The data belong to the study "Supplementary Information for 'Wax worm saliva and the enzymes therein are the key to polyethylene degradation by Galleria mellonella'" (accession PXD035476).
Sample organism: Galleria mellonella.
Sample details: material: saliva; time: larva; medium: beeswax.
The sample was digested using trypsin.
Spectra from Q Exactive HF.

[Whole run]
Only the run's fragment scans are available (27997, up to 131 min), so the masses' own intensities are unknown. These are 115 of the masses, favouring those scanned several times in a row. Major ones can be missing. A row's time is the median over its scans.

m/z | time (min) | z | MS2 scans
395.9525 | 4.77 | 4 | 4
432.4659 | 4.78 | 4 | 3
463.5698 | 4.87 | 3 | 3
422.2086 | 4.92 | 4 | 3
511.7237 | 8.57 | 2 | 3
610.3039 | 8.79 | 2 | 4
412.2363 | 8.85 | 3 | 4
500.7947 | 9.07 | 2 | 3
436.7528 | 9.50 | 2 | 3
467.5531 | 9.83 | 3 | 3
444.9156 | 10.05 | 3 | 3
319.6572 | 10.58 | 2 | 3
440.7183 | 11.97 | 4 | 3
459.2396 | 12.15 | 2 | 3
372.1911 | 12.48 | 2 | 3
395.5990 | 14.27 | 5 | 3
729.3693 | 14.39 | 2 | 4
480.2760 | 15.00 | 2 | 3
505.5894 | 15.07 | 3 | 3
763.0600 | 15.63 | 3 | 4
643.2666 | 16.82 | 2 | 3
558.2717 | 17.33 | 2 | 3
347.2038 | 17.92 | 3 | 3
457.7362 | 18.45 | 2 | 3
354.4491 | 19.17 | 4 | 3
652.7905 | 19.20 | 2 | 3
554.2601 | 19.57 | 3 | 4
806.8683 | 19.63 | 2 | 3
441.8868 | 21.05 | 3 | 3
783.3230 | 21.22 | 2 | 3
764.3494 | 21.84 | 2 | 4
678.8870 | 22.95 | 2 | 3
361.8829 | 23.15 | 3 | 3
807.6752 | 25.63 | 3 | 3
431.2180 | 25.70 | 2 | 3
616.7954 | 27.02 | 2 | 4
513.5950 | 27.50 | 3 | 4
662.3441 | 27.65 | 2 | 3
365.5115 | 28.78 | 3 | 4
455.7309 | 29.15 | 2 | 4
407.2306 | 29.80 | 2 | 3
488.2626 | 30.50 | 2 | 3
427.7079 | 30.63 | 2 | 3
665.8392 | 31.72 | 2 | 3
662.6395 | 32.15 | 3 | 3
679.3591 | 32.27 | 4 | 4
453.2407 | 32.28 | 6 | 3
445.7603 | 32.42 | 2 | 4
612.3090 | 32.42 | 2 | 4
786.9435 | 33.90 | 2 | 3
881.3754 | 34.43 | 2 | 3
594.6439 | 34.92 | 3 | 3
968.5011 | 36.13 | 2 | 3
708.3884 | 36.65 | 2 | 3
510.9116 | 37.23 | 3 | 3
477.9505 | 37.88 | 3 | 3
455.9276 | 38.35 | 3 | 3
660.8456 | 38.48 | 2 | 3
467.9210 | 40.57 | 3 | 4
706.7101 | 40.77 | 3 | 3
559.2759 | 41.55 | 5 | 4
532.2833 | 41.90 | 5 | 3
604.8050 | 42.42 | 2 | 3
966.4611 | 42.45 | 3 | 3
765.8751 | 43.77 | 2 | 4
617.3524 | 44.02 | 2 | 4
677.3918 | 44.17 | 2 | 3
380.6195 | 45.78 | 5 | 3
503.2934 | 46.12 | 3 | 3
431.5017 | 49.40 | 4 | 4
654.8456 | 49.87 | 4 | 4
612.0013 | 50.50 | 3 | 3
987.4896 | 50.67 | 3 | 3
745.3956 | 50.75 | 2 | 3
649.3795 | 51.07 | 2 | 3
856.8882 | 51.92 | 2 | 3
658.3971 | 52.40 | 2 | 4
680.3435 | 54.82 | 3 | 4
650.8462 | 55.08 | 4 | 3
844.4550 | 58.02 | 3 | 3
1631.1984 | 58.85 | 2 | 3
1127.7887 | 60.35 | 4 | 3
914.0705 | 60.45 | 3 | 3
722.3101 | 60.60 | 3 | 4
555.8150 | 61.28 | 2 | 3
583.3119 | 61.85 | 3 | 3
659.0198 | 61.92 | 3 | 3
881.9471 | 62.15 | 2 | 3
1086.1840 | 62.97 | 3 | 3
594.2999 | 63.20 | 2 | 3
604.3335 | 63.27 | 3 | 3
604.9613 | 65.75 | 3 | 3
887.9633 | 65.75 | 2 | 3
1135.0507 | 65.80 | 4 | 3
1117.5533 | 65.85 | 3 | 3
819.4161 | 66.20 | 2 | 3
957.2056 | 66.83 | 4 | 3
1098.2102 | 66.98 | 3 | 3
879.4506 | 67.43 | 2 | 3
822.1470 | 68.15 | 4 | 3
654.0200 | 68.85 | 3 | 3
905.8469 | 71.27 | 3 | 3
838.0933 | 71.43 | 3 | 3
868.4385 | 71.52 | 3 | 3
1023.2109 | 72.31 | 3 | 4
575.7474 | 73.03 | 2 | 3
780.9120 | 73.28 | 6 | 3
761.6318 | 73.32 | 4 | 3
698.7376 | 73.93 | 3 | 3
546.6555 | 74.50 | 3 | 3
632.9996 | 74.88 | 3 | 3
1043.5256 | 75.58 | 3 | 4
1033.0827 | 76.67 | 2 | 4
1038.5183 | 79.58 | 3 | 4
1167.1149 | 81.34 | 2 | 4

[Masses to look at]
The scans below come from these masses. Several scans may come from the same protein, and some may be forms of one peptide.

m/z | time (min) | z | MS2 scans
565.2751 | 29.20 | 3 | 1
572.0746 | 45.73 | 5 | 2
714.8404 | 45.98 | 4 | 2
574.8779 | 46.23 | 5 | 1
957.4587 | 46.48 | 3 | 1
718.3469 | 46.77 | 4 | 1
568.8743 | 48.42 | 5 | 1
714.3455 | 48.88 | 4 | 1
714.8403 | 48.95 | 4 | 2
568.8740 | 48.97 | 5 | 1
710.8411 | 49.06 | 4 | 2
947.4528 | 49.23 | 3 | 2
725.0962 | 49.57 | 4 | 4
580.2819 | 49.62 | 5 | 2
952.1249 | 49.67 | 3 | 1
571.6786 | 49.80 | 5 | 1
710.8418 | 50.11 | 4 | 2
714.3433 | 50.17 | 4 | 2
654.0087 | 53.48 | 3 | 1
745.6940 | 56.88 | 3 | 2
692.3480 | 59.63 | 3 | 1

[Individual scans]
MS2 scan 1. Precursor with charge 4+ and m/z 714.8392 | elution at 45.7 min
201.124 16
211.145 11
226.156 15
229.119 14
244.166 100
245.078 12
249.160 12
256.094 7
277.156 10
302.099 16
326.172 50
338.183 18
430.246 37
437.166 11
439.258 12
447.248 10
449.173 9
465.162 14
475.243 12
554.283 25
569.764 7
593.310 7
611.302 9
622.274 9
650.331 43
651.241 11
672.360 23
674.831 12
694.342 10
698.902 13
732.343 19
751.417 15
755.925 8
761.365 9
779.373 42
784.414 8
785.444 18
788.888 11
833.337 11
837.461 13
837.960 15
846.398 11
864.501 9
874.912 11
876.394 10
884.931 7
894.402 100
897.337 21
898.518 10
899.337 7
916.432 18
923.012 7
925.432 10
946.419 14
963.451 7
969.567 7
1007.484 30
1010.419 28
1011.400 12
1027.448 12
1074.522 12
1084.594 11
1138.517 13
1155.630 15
Explained peaks:
244.166  y(2)
430.246  y(3)
593.310  y(4)
650.331  y(5)
779.373  y(6)
894.402  y(7)
1007.484  y(8)
201.124  b(2)
338.183  b(3)
475.243  b(4)
622.274  b(5)
897.337  b(7)
449.173  b(7)++
1010.419  b(8)
1138.517  b(9)
569.764  b(9)++
674.831  b(11)++
732.343  b(12)++
788.888  b(13)++
846.398  b(14)++
874.912  b(15)++
925.432  b(16)++
226.156  y(2)-H2O
761.365  y(6)-H2O
876.394  y(7)-H2O
229.119  b(4)-H2O++
833.337  b(7)-CH4SO
946.419  b(8)-CH4SO
1074.522  b(9)-CH4SO
916.432  b(16)-H2O++
447.248  a(4)
211.145  internal PL
245.078  internal DE
302.099  internal DEG
326.172  internal PLD
439.258  internal PLDL
465.162  internal DEGY
554.283  internal PLDLD
611.302  internal PLDLDG
Peptide candidates:
- LSHHM(ox)C(cam)DLKPLDLDGTLDEGYWPK [near certain]
Source protein: Basic juvenile hormone-suppressible protein 1 (LOC113509921, A0A6J1WF64)

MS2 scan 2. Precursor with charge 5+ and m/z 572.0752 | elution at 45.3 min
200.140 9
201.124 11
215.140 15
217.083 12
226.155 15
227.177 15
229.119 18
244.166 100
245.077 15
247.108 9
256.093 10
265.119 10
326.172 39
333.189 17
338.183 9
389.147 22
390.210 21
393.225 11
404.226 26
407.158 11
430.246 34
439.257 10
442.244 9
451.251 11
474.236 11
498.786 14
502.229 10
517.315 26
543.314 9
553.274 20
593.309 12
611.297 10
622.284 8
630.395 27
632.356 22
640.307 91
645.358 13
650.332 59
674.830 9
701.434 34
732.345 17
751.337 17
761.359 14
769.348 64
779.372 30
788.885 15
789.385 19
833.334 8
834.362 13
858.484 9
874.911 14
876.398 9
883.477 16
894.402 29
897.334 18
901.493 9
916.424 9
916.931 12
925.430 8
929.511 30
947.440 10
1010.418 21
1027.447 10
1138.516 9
Same neutral mass as scan 1, at another charge and at about the same time. Shared peaks include scan 1's b(15)++, b(16)++, y(2), y(3), y(4), y(5), y(6) and y(7).
Explained peaks:
244.166  y(2)
430.246  y(3)
593.309  y(4)
650.332  y(5)
779.372  y(6)
894.402  y(7)
201.124  b(2)
338.183  b(3)
622.284  b(5)
897.334  b(7)
1010.418  b(8)
1138.516  b(9)
674.830  b(11)++
732.345  b(12)++
788.885  b(13)++
874.911  b(15)++
925.430  b(16)++
226.155  y(2)-H2O
761.359  y(6)-H2O
876.398  y(7)-H2O
229.119  b(4)-H2O++
833.334  b(7)-CH4SO
916.424  b(16)-H2O++
326.172  internal PLD
389.147  internal C(cam)DL
439.257  internal PLDL
789.385  b(13)++ isotope
916.931  b(16)-H2O++ isotope
Peptide candidates:
- LSHHM(ox)C(cam)DLKPLDLDGTLDEGYWPK [near certain]
Source protein: Basic juvenile hormone-suppressible protein 1 (LOC113509921, A0A6J1WF64)
Probable co-eluting peptide: ALHAPAAPATLALLAGTR, charge 3, m/z 572.34; its peaks: y(3) 333.189, b(4) 393.225, y(4) 404.226, y(6) 630.395, b(7) 632.356, y(7) 701.434, b(10) 901.493

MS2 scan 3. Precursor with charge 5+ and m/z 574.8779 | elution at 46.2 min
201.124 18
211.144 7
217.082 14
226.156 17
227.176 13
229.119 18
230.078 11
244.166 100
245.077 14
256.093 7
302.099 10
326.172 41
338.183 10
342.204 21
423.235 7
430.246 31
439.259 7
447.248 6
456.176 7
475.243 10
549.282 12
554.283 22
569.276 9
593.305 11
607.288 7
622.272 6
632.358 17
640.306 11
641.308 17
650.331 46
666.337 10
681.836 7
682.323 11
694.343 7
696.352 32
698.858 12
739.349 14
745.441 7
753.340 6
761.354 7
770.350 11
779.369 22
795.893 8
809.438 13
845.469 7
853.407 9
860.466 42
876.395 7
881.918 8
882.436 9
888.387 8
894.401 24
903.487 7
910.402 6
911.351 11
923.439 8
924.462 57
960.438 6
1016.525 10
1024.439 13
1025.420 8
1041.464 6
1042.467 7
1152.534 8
Explained peaks: none made
Peptide candidates: unassigned

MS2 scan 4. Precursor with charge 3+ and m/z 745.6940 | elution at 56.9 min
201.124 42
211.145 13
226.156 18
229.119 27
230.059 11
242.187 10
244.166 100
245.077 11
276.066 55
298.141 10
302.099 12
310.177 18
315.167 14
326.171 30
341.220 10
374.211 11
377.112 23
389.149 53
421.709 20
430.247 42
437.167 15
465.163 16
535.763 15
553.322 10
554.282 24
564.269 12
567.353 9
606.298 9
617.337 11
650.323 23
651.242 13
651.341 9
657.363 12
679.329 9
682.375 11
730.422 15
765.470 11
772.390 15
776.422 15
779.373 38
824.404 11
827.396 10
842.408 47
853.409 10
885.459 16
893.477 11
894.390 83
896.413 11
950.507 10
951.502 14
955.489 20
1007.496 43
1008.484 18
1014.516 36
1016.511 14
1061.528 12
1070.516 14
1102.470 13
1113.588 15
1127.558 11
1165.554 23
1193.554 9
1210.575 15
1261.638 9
Compared with scan 1, the neutral mass is about 621.27 Da lighter. The peaks in common include that scan's y(2), y(3), y(5), y(6), y(7) and y(8). Shifted by that mass, divided by the ion's charge: that scan's b(7) to 276.066 (b(2) here), b(8) to 389.149 (b(3) here), b(12)++ to 421.709 (b(7)++ here), b(14)++ to 535.763 (b(9)++ here), b(15)++ to 564.269 (b(10)++ here).
Explained peaks:
244.166  y(2)
430.247  y(3)
650.323  y(5)
779.373  y(6)
894.390  y(7)
1007.496  y(8)
1165.554  y(10)
276.066  b(2)
389.149  b(3)
842.408  b(7)
421.709  b(7)++
955.489  b(8)
1070.516  b(9)
535.763  b(9)++
1127.558  b(10)
564.269  b(10)++
226.156  y(2)-H2O
824.404  b(7)-H2O
1210.575  b(11)-H2O
201.124  internal DL-CO
211.145  internal PL
229.119  internal DL
242.187  internal LK
245.077  internal DE
302.099  internal DEG
326.171  internal PLD
465.163  internal DEGY
554.282  internal PLDLD
Peptide candidates:
- C(cam)DLKPLDLDGTLDEGYWPK [near certain]
Source protein: Basic juvenile hormone-suppressible protein 1 (LOC113509921, A0A6J1WF64)

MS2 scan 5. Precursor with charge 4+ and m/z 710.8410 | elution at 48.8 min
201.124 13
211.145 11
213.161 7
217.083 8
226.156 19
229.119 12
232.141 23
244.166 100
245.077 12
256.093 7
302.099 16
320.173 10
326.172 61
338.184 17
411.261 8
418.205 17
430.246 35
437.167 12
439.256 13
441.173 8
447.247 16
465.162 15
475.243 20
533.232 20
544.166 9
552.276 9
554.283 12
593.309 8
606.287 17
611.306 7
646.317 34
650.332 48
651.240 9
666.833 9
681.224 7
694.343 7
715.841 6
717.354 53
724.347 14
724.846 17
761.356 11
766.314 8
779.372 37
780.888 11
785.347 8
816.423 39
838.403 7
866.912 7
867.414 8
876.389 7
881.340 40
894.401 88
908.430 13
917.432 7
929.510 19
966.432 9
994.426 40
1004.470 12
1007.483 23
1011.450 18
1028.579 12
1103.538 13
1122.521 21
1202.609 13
Relative to scan 1, this peptide measures about 15.99 Da lighter. Recurring here: scan 1's b(4), y(2), y(3), y(4), y(5), y(6), y(7) and y(8). Moved by the same mass, divided by the ion's charge: that scan's b(5) to 606.287, b(7) to 881.340, b(7)++ to 441.173, b(8) to 994.426, b(9) to 1122.521.
Explained peaks:
244.166  y(2)
430.246  y(3)
593.309  y(4)
650.332  y(5)
779.372  y(6)
894.401  y(7)
1007.483  y(8)
201.124  b(2)
338.184  b(3)
475.243  b(4)
606.287  b(5)
766.314  b(6)
881.340  b(7)
441.173  b(7)++
994.426  b(8)
1122.521  b(9)
666.833  b(11)++
724.347  b(12)++
780.888  b(13)++
838.403  b(14)++
866.912  b(15)++
917.432  b(16)++
226.156  y(2)-H2O
876.389  y(7)-H2O
320.173  b(3)-H2O
229.119  b(4)-H2O++
908.430  b(16)-H2O++
447.247  a(4)
966.432  a(8)
211.145  internal PL
217.083  internal DE-CO
245.077  internal DE
302.099  internal DEG
326.172  internal PLD
439.256  internal PLDL
465.162  internal DEGY
544.166  internal HMC(cam)D
554.283  internal PLDLD
611.306  internal PLDLDG
724.846  b(12)++ isotope
867.414  b(15)++ isotope
Peptide candidates:
- LSHHMC(cam)DLKPLDLDGTLDEGYWPK [near certain]
Source protein: Basic juvenile hormone-suppressible protein 1 (LOC113509921, A0A6J1WF64)

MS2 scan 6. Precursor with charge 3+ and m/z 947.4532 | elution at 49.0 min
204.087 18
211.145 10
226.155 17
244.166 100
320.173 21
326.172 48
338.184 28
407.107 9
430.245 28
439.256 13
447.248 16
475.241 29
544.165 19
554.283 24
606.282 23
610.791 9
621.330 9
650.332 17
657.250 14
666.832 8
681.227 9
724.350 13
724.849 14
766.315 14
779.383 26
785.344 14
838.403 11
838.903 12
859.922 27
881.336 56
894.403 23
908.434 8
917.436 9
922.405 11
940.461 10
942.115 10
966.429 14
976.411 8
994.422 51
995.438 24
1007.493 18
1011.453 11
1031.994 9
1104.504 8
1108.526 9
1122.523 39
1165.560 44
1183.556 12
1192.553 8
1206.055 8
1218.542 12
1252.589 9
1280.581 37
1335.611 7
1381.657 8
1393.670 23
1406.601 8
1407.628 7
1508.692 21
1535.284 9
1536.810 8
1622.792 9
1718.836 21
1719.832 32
Same neutral mass as scan 5, in a different charge state and at about the same time. Recurring here: scan 5's b(14)++, b(16)++, y(2), y(3), y(5), y(6), y(7) and y(8).
Explained peaks:
244.166  y(2)
430.245  y(3)
650.332  y(5)
779.383  y(6)
894.403  y(7)
1007.493  y(8)
1108.526  y(9)
1165.560  y(10)
1280.581  y(11)
1393.670  y(12)
1508.692  y(13)
1718.836  y(15)
859.922  y(15)++
1183.556  y(20)++
338.184  b(3)
475.241  b(4)
606.282  b(5)
766.315  b(6)
881.336  b(7)
994.422  b(8)
1122.523  b(9)
666.832  b(11)++
724.350  b(12)++
838.403  b(14)++
917.436  b(16)++
1206.055  b(21)++
226.155  y(2)-H2O
320.173  b(3)-H2O
976.411  b(8)-H2O
1104.504  b(9)-H2O
908.434  b(16)-H2O++
447.248  a(4)
966.429  a(8)
211.145  internal PL
326.172  internal PLD
407.107  internal MC(cam)D
439.256  internal PLDL
544.165  internal HMC(cam)D
554.283  internal PLDLD
724.849  b(12)++ isotope
838.903  b(14)++ isotope
1719.832  y(15) isotope
Peptide candidates:
- LSHHMC(cam)DLKPLDLDGTLDEGYWPK [near certain]
Source protein: Basic juvenile hormone-suppressible protein 1 (LOC113509921, A0A6J1WF64)

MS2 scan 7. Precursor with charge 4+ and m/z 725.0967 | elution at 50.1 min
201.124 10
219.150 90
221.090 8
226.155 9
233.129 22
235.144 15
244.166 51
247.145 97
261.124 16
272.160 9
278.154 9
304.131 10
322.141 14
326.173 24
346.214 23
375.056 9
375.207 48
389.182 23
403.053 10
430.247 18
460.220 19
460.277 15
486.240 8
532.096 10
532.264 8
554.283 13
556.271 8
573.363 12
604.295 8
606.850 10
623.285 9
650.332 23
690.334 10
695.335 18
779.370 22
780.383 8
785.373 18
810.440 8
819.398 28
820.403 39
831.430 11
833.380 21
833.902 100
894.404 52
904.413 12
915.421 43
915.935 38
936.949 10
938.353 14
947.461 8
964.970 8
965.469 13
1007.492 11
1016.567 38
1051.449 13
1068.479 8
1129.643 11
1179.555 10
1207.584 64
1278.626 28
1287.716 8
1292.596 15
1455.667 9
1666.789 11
Explained peaks:
244.166  y(2)
430.247  y(3)
650.332  y(5)
779.370  y(6)
894.404  y(7)
1007.492  y(8)
201.124  b(2)
532.264  b(4)
1051.449  b(8)
1179.555  b(9)
226.155  y(2)-H2O
936.949  b(16)-H2O++
Peptide candidates:
- LSH(cam)HMC(cam)DLKPLDLDGTLDEGYWPK [long shot]
- LSHH(cam)MC(cam)DLKPLDLDGTLDEGYWPK [long shot]
- (cam)-LSHHMC(cam)DLKPLDLDGTLDEGYWPK [long shot]
The site of the modification is ambiguous.
Source protein: Basic juvenile hormone-suppressible protein 1 (LOC113509921, A0A6J1WF64), if the peptide is right

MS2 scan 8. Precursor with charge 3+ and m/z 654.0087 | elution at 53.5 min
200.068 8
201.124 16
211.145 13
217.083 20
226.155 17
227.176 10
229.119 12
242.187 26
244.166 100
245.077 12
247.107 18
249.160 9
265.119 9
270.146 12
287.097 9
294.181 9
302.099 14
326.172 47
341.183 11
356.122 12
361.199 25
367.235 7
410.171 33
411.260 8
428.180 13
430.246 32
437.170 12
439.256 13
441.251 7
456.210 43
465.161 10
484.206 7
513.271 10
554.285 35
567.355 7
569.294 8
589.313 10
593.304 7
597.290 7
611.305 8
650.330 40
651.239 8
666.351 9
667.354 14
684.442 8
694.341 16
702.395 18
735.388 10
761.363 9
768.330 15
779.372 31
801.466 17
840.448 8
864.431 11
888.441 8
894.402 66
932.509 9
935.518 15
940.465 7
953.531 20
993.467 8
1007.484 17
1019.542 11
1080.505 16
Against scan 4, this peptide measures about 275.06 Da lighter. Recurring here: that scan's y(2), y(3), y(5), y(6), y(7) and y(8). Moved by the same mass: that scan's b(7) to 567.355 (b(5) here).
Explained peaks:
244.166  y(2)
430.246  y(3)
593.304  y(4)
650.330  y(5)
779.372  y(6)
894.402  y(7)
1007.484  y(8)
242.187  b(2)
567.355  b(5)
953.531  b(9)
226.155  y(2)-H2O
761.363  y(6)-H2O
935.518  b(9)-H2O
302.099  internal DEG
326.172  internal PLD
439.256  internal PLDL
465.161  internal DEGY
554.285  internal PLDLD
611.305  internal PLDLDG
Peptide candidates:
- LKPLDLDGTLDEGYWPK [near certain]
Source protein: Basic juvenile hormone-suppressible protein 1 (LOC113509921, A0A6J1WF64)

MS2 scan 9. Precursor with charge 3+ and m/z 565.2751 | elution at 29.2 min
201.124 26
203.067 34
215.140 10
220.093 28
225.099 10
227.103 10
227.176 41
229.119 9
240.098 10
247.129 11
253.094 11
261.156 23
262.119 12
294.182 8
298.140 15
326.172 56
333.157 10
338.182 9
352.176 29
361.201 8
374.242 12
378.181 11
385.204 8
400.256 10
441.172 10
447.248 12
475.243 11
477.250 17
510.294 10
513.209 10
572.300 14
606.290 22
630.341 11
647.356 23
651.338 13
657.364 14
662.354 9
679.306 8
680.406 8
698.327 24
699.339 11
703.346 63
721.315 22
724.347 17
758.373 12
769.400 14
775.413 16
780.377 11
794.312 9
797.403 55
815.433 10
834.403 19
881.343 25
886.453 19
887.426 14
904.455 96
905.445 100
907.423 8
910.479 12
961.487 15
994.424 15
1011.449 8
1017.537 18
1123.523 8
Relative to scan 5, the neutral mass is about 1146.53 Da lighter. Recurring here: that scan's b(2), b(3), b(4), b(5), b(7), b(7)++, b(8) and b(12)++.
Explained peaks:
247.129  y(2)
572.300  y(5)
201.124  b(2)
338.182  b(3)
475.243  b(4)
606.290  b(5)
881.343  b(7)
441.172  b(7)++
994.424  b(8)
724.347  b(12)++
229.119  y(2)-H2O
910.479  y(8)-H2O
447.248  a(4)
Peptide candidates:
- LSHHMC(cam)DLKPLDLD [very likely]
Source protein: Basic juvenile hormone-suppressible protein 1 (LOC113509921, A0A6J1WF64)

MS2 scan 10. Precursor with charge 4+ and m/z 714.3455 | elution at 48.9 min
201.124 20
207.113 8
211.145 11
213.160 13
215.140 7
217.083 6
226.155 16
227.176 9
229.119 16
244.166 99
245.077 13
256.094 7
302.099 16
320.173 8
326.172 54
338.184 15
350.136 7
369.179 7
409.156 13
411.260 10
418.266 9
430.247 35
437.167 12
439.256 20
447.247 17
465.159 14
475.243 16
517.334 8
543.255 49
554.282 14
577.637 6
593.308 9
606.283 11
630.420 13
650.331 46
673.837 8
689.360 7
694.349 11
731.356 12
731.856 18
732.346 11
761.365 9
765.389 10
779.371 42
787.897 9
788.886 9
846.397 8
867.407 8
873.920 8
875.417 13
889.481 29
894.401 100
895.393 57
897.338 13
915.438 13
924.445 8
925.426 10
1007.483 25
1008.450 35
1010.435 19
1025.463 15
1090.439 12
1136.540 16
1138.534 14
Explained peaks: none made
Peptide candidates: no reliable match

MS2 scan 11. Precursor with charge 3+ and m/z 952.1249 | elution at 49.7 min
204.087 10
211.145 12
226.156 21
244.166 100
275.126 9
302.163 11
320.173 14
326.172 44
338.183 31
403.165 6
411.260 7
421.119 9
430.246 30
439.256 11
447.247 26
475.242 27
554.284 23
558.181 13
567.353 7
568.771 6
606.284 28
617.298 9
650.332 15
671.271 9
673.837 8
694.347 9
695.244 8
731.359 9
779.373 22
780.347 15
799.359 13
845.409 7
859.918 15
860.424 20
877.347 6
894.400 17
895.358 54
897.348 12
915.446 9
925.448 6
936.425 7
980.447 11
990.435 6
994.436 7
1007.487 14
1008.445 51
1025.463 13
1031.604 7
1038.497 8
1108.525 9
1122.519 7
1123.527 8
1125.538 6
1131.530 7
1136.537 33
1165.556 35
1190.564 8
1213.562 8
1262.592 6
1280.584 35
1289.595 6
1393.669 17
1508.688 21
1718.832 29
Explained peaks: none made
Peptide candidates: none found

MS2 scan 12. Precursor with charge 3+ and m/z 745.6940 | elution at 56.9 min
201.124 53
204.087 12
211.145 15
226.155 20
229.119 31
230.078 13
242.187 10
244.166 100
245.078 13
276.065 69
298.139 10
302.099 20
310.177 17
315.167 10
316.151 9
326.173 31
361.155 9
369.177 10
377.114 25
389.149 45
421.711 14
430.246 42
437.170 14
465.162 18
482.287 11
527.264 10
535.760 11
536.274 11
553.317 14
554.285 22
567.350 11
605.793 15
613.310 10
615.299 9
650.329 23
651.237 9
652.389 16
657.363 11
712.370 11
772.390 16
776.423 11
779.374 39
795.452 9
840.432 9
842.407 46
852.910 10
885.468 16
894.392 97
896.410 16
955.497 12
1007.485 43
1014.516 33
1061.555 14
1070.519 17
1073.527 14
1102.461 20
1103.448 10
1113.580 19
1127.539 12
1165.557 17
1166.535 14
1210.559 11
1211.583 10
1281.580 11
Same precursor as scan 4 and at about the same time. Recurring here: scan 4's b(10), y(2), y(3), y(5), y(6), y(7), y(8) and y(10).
Explained peaks:
244.166  y(2)
430.246  y(3)
650.329  y(5)
779.374  y(6)
894.392  y(7)
1007.485  y(8)
1165.557  y(10)
276.065  b(2)
389.149  b(3)
842.407  b(7)
421.711  b(7)++
955.497  b(8)
1070.519  b(9)
535.760  b(9)++
1127.539  b(10)
226.155  y(2)-H2O
605.793  b(11)-H2O++
361.155  a(3)
201.124  internal DL-CO
211.145  internal PL
229.119  internal DL
242.187  internal LK
245.078  internal DE
302.099  internal DEG
326.173  internal PLD
465.162  internal DEGY
554.285  internal PLDLD
Peptide candidates:
- C(cam)DLKPLDLDGTLDEGYWPK [near certain]
Source protein: Basic juvenile hormone-suppressible protein 1 (LOC113509921, A0A6J1WF64)

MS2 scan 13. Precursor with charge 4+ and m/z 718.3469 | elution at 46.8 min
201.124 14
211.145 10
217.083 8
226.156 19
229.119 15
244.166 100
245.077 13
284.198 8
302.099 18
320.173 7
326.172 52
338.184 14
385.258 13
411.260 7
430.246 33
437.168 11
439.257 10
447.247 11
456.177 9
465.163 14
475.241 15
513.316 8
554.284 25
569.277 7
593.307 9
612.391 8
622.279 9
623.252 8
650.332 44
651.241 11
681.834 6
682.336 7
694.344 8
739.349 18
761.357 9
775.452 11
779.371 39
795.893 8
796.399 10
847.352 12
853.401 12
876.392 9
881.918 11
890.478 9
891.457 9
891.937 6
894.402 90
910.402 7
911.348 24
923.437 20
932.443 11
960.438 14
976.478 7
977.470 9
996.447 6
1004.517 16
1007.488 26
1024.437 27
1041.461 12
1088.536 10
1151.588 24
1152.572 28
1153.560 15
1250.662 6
Explained peaks: none made
Peptide candidates: unassigned

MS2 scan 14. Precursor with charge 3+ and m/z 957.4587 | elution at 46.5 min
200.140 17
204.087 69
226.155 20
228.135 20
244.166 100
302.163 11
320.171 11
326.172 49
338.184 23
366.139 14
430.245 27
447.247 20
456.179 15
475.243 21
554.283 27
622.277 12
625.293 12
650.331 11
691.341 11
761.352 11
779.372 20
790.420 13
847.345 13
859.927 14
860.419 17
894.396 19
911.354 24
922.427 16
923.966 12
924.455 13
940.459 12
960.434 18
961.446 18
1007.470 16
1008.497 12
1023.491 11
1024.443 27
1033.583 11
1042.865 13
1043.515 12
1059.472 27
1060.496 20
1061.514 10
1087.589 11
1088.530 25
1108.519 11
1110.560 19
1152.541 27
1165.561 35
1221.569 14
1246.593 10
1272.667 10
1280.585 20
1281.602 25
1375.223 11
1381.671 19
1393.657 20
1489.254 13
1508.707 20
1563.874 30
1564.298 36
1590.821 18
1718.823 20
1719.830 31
Explained peaks: none made
Peptide candidates: no reliable match

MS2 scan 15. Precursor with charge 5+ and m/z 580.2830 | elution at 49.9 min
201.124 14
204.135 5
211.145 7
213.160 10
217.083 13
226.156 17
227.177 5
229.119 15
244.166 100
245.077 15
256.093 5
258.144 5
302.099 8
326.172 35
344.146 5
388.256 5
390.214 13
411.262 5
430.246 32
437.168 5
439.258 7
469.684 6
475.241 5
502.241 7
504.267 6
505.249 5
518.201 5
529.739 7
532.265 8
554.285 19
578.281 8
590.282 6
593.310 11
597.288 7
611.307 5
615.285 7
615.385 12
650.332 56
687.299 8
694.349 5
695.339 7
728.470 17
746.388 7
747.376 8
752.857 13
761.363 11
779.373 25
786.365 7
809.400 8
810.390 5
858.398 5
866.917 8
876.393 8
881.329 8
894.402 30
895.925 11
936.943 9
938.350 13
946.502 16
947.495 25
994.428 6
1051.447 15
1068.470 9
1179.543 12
Explained peaks:
244.166  y(2)
430.246  y(3)
593.310  y(4)
650.332  y(5)
779.373  y(6)
894.402  y(7)
258.144  b(2)
532.265  b(4)
469.684  b(7)++
1051.447  b(8)
1179.543  b(9)
695.339  b(11)++
752.857  b(12)++
502.241  b(12)+++
809.400  b(13)++
866.917  b(14)++
578.281  b(14)+++
597.288  b(15)+++
226.156  y(2)-H2O
761.363  y(6)-H2O
876.393  y(7)-H2O
858.398  b(14)-NH3++
936.943  b(16)-H2O++
504.267  a(4)
201.124  internal DL-CO
211.145  internal PL
217.083  internal DE-CO
229.119  internal DL
245.077  internal DE
302.099  internal DEG
326.172  internal PLD
344.146  internal DLD
439.258  internal PLDL
554.285  internal PLDLD
611.307  internal PLDLDG
Peptide candidates:
- (cam)-LSHHMC(cam)DLKPLDLDGTLDEGYWPK [long shot]
- LSHH(cam)MC(cam)DLKPLDLDGTLDEGYWPK [long shot]
- LSH(cam)HMC(cam)DLKPLDLDGTLDEGYWPK [long shot]
- LSHHMC(cam)D(cam)LKPLDLDGTLDEGYWPK [long shot]
The site of the modification is ambiguous.
Source protein: Basic juvenile hormone-suppressible protein 1 (LOC113509921, A0A6J1WF64), if the peptide is right

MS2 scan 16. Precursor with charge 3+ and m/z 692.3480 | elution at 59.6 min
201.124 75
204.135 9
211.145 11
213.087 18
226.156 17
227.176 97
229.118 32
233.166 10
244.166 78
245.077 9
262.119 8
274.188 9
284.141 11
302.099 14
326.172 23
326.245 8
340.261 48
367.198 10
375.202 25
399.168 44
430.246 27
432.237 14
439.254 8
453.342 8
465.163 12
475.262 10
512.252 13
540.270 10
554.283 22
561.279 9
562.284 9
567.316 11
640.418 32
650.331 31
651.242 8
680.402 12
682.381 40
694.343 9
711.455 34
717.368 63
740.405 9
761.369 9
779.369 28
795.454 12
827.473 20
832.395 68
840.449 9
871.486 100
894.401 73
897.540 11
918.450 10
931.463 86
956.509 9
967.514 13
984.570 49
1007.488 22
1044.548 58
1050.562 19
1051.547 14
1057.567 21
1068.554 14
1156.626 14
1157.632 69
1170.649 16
Compared with scan 8, this peptide measures about 115.02 Da heavier. Shared peaks include that scan's y(2), y(3), y(5), y(6), y(7) and y(8). Moved by the same mass: that scan's b(5) to 682.381 (b(6) here), b(9) to 1068.554 (b(10) here).
Explained peaks:
244.166  y(2)
430.246  y(3)
650.331  y(5)
779.369  y(6)
894.401  y(7)
1007.488  y(8)
229.118  b(2)
682.381  b(6)
795.454  b(7)
967.514  b(9)
1068.554  b(10)
226.156  y(2)-H2O
761.369  y(6)-H2O
1050.562  b(10)-H2O
201.124  a(2)
302.099  internal DEG
326.172  internal PLD
439.254  internal PLDL
465.163  internal DEGY
554.283  internal PLDLD
Peptide candidates:
- DLKPLDLDGTLDEGYWPK [near certain]
Source protein: Basic juvenile hormone-suppressible protein 1 (LOC113509921, A0A6J1WF64)

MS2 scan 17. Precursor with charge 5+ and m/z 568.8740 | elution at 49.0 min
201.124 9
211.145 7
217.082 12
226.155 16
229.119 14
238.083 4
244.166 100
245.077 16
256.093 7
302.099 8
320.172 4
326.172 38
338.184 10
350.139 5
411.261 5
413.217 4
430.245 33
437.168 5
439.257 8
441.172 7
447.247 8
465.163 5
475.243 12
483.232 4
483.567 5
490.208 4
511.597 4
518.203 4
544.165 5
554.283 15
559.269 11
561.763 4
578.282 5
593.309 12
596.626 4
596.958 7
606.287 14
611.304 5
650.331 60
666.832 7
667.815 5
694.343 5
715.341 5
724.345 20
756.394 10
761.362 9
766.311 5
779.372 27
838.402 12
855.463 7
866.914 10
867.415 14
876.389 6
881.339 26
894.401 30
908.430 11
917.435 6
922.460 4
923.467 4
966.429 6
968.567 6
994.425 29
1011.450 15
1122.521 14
The same neutral mass as scan 5, at another charge and at about the same time. Shared peaks include scan 5's b(15)++, b(16)++, y(2), y(3), y(4), y(5), y(6) and y(7).
Explained peaks:
244.166  y(2)
430.245  y(3)
593.309  y(4)
650.331  y(5)
779.372  y(6)
894.401  y(7)
201.124  b(2)
338.184  b(3)
475.243  b(4)
606.287  b(5)
766.311  b(6)
881.339  b(7)
441.172  b(7)++
994.425  b(8)
1122.521  b(9)
561.763  b(9)++
666.832  b(11)++
724.345  b(12)++
483.232  b(12)+++
838.402  b(14)++
559.269  b(14)+++
866.914  b(15)++
578.282  b(15)+++
917.435  b(16)++
226.155  y(2)-H2O
413.217  y(3)-NH3
761.362  y(6)-H2O
876.389  y(7)-H2O
320.172  b(3)-H2O
229.119  b(4)-H2O++
715.341  b(12)-H2O++
908.430  b(16)-H2O++
447.247  a(4)
966.429  a(8)
211.145  internal PL
217.082  internal DE-CO
245.077  internal DE
302.099  internal DEG
326.172  internal PLD
439.257  internal PLDL
465.163  internal DEGY
544.165  internal HMC(cam)D
554.283  internal PLDLD
611.304  internal PLDLDG
483.567  b(12)+++ isotope
867.415  b(15)++ isotope
Peptide candidates:
- LSHHMC(cam)DLKPLDLDGTLDEGYWPK [near certain]
Source protein: Basic juvenile hormone-suppressible protein 1 (LOC113509921, A0A6J1WF64)

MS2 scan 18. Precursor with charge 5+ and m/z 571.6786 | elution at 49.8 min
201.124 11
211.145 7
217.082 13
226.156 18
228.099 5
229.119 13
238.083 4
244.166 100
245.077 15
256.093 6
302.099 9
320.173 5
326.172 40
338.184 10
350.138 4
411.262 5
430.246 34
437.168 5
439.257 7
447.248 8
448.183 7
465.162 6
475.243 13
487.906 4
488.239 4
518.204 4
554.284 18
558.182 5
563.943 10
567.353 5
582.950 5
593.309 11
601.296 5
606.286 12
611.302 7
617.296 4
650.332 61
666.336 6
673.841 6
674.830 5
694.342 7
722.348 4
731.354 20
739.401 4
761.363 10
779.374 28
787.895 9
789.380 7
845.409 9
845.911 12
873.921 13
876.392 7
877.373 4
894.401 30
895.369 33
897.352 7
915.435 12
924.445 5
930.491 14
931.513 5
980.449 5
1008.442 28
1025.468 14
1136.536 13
Explained peaks: none made
Peptide candidates: no peptide assigned

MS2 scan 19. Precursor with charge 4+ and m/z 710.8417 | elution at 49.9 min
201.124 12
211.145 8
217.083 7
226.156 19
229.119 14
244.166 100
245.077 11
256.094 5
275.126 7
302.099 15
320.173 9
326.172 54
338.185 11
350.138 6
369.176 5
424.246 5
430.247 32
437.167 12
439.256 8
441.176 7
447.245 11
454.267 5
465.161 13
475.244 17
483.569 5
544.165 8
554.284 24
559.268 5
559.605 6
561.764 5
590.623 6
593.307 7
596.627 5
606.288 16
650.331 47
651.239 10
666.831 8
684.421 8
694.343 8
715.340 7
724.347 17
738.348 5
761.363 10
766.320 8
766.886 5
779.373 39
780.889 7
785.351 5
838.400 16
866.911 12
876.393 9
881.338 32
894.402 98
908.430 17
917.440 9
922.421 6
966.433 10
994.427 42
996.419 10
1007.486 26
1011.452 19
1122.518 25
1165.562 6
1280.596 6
The same neutral mass as scan 6, at another charge. The peaks in common include that scan's y(2), y(3), y(5), y(6), y(7), y(8), y(10) and y(11).
Explained peaks:
244.166  y(2)
430.247  y(3)
593.307  y(4)
650.331  y(5)
779.373  y(6)
894.402  y(7)
1007.486  y(8)
1165.562  y(10)
1280.596  y(11)
201.124  b(2)
338.185  b(3)
475.244  b(4)
606.288  b(5)
766.320  b(6)
881.338  b(7)
441.176  b(7)++
994.427  b(8)
1122.518  b(9)
561.764  b(9)++
666.831  b(11)++
724.347  b(12)++
780.889  b(13)++
838.400  b(14)++
559.268  b(14)+++
866.911  b(15)++
917.440  b(16)++
226.156  y(2)-H2O
761.363  y(6)-H2O
876.393  y(7)-H2O
320.173  b(3)-H2O
229.119  b(4)-H2O++
715.340  b(12)-H2O++
908.430  b(16)-H2O++
447.245  a(4)
966.433  a(8)
211.145  internal PL
217.083  internal DE-CO
245.077  internal DE
275.126  internal HH
302.099  internal DEG
326.172  internal PLD
350.138  internal EGY
439.256  internal PLDL
454.267  internal DLKP
465.161  internal DEGY
544.165  internal HMC(cam)D
554.284  internal PLDLD
559.605  b(14)+++ isotope
Peptide candidates:
- LSHHMC(cam)DLKPLDLDGTLDEGYWPK [near certain]
Source protein: Basic juvenile hormone-suppressible protein 1 (LOC113509921, A0A6J1WF64)

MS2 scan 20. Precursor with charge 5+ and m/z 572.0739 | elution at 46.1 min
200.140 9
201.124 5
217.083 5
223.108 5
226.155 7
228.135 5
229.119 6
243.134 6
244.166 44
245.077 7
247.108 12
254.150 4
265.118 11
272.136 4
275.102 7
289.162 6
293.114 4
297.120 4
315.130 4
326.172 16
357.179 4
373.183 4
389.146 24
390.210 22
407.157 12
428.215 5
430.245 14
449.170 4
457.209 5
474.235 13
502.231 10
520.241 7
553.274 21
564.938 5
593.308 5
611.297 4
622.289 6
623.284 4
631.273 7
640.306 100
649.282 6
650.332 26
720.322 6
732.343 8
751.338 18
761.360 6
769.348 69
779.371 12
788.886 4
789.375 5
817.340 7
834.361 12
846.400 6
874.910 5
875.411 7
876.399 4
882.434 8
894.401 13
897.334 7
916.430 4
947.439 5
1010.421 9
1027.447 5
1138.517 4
Same neutral mass as scan 1, in a different charge state and at about the same time. The peaks in common include that scan's b(14)++, b(15)++, y(2), y(3), y(4), y(5), y(6) and y(7).
Explained peaks:
244.166  y(2)
430.245  y(3)
593.308  y(4)
650.332  y(5)
779.371  y(6)
894.401  y(7)
201.124  b(2)
897.334  b(7)
449.170  b(7)++
1010.421  b(8)
1138.517  b(9)
732.343  b(12)++
788.886  b(13)++
846.400  b(14)++
874.910  b(15)++
226.155  y(2)-H2O
761.360  y(6)-H2O
876.399  y(7)-H2O
229.119  b(4)-H2O++
916.430  b(16)-H2O++
326.172  internal PLD
875.411  b(15)++ isotope
Peptide candidates:
- LSHHM(ox)C(cam)DLKPLDLDGTLDEGYWPK [near certain]
Source protein: Basic juvenile hormone-suppressible protein 1 (LOC113509921, A0A6J1WF64)
Probable co-eluting peptide: EYNIEANIESYTNR, charge 3, m/z 572.60; its peaks: y(2) 289.162, b(2) 293.114, y(3) 390.210, b(3) 407.157, b(4) 520.241, y(4) 553.274, y(5) 640.306, b(5) 649.282, b(6) 720.322, y(6) 769.348, b(7) 834.361, y(7) 882.434

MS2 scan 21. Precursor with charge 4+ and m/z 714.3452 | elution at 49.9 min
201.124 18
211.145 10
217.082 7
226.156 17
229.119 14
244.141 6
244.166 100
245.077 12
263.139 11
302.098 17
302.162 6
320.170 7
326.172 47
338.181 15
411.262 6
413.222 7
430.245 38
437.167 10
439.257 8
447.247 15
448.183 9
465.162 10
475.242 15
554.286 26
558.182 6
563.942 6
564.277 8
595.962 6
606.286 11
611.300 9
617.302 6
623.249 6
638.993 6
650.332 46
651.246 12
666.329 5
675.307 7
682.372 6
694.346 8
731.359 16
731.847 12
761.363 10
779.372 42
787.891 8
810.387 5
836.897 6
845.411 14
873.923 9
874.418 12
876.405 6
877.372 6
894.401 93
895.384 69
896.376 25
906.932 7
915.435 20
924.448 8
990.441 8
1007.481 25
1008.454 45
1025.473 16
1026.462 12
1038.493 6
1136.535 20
Explained peaks: none made
Peptide candidates: no confident match

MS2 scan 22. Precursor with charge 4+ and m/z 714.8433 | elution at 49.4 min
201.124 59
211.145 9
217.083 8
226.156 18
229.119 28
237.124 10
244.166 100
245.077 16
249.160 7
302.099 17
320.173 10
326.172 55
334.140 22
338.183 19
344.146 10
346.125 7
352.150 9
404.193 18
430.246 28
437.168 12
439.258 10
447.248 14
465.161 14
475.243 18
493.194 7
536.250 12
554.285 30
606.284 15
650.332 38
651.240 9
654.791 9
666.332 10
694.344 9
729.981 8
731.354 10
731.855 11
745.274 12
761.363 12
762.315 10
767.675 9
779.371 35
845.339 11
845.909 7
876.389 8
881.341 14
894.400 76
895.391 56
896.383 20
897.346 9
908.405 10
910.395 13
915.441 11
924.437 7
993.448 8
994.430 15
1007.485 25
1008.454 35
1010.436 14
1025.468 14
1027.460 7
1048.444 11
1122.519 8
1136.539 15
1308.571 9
The same neutral mass as scan 2, at another charge, but 4 min later. A modification may sit on another residue here, which would move the fragments between the two sites. The peaks in common include that scan's b(2), b(3), y(2), y(3), y(5), y(6) and y(7).
Explained peaks:
244.166  y(2)
430.246  y(3)
650.332  y(5)
779.371  y(6)
894.400  y(7)
1007.485  y(8)
201.124  b(2)
338.183  b(3)
475.243  b(4)
606.284  b(5)
881.341  b(7)
994.430  b(8)
1122.519  b(9)
226.156  y(2)-H2O
761.363  y(6)-H2O
876.389  y(7)-H2O
320.173  b(3)-H2O
229.119  b(4)-H2O++
447.248  a(4)
217.083  internal DE-CO
245.077  internal DE
302.099  internal DEG
344.146  internal DLD
465.161  internal DEGY
Peptide candidates:
- LSHHMC(cam)DLKP(ox)LDLDGTLDEGYWPK [likely]
- LSHHM(ox)C(cam)DLKPLDLDGTLDEGYWPK [long shot]
The site of the modification is ambiguous.
Source protein: Basic juvenile hormone-suppressible protein 1 (LOC113509921, A0A6J1WF64)

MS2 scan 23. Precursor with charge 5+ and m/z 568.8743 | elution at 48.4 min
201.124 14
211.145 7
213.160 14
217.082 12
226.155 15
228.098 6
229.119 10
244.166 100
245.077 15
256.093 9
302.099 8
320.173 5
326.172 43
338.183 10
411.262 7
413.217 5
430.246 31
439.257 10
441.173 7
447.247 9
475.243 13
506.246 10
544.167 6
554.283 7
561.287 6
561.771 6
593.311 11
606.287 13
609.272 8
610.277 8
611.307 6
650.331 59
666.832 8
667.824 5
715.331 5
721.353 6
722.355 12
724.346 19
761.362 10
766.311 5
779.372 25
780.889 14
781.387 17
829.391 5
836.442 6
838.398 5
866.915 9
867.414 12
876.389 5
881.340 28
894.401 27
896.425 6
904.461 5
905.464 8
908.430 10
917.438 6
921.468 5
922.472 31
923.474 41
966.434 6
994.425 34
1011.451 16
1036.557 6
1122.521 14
Same neutral mass as scan 5, in a different charge state and at about the same time. Shared peaks include scan 5's b(15)++, b(16)++, y(2), y(3), y(4), y(5), y(6) and y(7).
Explained peaks:
244.166  y(2)
430.246  y(3)
593.311  y(4)
650.331  y(5)
779.372  y(6)
894.401  y(7)
201.124  b(2)
338.183  b(3)
475.243  b(4)
606.287  b(5)
766.311  b(6)
881.340  b(7)
441.173  b(7)++
994.425  b(8)
1122.521  b(9)
666.832  b(11)++
724.346  b(12)++
780.889  b(13)++
838.398  b(14)++
866.915  b(15)++
917.438  b(16)++
226.155  y(2)-H2O
413.217  y(3)-NH3
761.362  y(6)-H2O
876.389  y(7)-H2O
320.173  b(3)-H2O
229.119  b(4)-H2O++
829.391  b(14)-H2O++
908.430  b(16)-H2O++
447.247  a(4)
966.434  a(8)
211.145  internal PL
217.082  internal DE-CO
245.077  internal DE
302.099  internal DEG
326.172  internal PLD
439.257  internal PLDL
544.167  internal HMC(cam)D
554.283  internal PLDLD
611.307  internal PLDLDG
781.387  b(13)++ isotope
867.414  b(15)++ isotope
Peptide candidates:
- LSHHMC(cam)DLKPLDLDGTLDEGYWPK [near certain]
Source protein: Basic juvenile hormone-suppressible protein 1 (LOC113509921, A0A6J1WF64)

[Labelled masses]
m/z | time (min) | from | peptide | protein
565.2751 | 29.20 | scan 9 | LSHHMC(cam)DLKPLDLD | Basic juvenile hormone-suppressible protein 1 (A0A6J1WF64)
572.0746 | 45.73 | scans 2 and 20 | LSHHM(ox)C(cam)DLKPLDLDGTLDEGYWPK | Basic juvenile hormone-suppressible protein 1 (A0A6J1WF64)
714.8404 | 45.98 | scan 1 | LSHHM(ox)C(cam)DLKPLDLDGTLDEGYWPK | Basic juvenile hormone-suppressible protein 1 (A0A6J1WF64)
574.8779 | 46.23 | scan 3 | not assigned | -
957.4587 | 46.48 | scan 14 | not assigned | -
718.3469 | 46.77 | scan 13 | not assigned | -
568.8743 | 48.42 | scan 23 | LSHHMC(cam)DLKPLDLDGTLDEGYWPK | Basic juvenile hormone-suppressible protein 1 (A0A6J1WF64)
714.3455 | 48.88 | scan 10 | not assigned | -
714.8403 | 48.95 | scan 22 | LSHHMC(cam)DLKP(ox)LDLDGTLDEGYWPK (site uncertain) | Basic juvenile hormone-suppressible protein 1 (A0A6J1WF64)
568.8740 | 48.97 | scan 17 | LSHHMC(cam)DLKPLDLDGTLDEGYWPK | Basic juvenile hormone-suppressible protein 1 (A0A6J1WF64)
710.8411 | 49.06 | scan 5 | LSHHMC(cam)DLKPLDLDGTLDEGYWPK | Basic juvenile hormone-suppressible protein 1 (A0A6J1WF64)
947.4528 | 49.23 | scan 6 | LSHHMC(cam)DLKPLDLDGTLDEGYWPK | Basic juvenile hormone-suppressible protein 1 (A0A6J1WF64)
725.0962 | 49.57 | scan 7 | LSH(cam)HMC(cam)DLKPLDLDGTLDEGYWPK (only a guess) | Basic juvenile hormone-suppressible protein 1 (A0A6J1WF64), if the peptide is right
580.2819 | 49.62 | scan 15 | (cam)-LSHHMC(cam)DLKPLDLDGTLDEGYWPK (only a guess) | Basic juvenile hormone-suppressible protein 1 (A0A6J1WF64), if the peptide is right
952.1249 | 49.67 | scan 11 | not assigned | -
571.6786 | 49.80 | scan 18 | not assigned | -
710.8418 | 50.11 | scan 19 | LSHHMC(cam)DLKPLDLDGTLDEGYWPK | Basic juvenile hormone-suppressible protein 1 (A0A6J1WF64)
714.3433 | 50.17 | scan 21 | not assigned | -
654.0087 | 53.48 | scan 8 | LKPLDLDGTLDEGYWPK | Basic juvenile hormone-suppressible protein 1 (A0A6J1WF64)
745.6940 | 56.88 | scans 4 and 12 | C(cam)DLKPLDLDGTLDEGYWPK | Basic juvenile hormone-suppressible protein 1 (A0A6J1WF64)
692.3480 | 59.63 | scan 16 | DLKPLDLDGTLDEGYWPK | Basic juvenile hormone-suppressible protein 1 (A0A6J1WF64)

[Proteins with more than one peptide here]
- Scans 1, 2, 4, 5, 6, 8, 9, 12, 16, 17, 19, 20, 22 and 23: 5 peptides of Basic juvenile hormone-suppressible protein 1 (LOC113509921, A0A6J1WF64). These scans cover residues 288-311 of its 752 residues. Scans 7 and 15 may belong here too.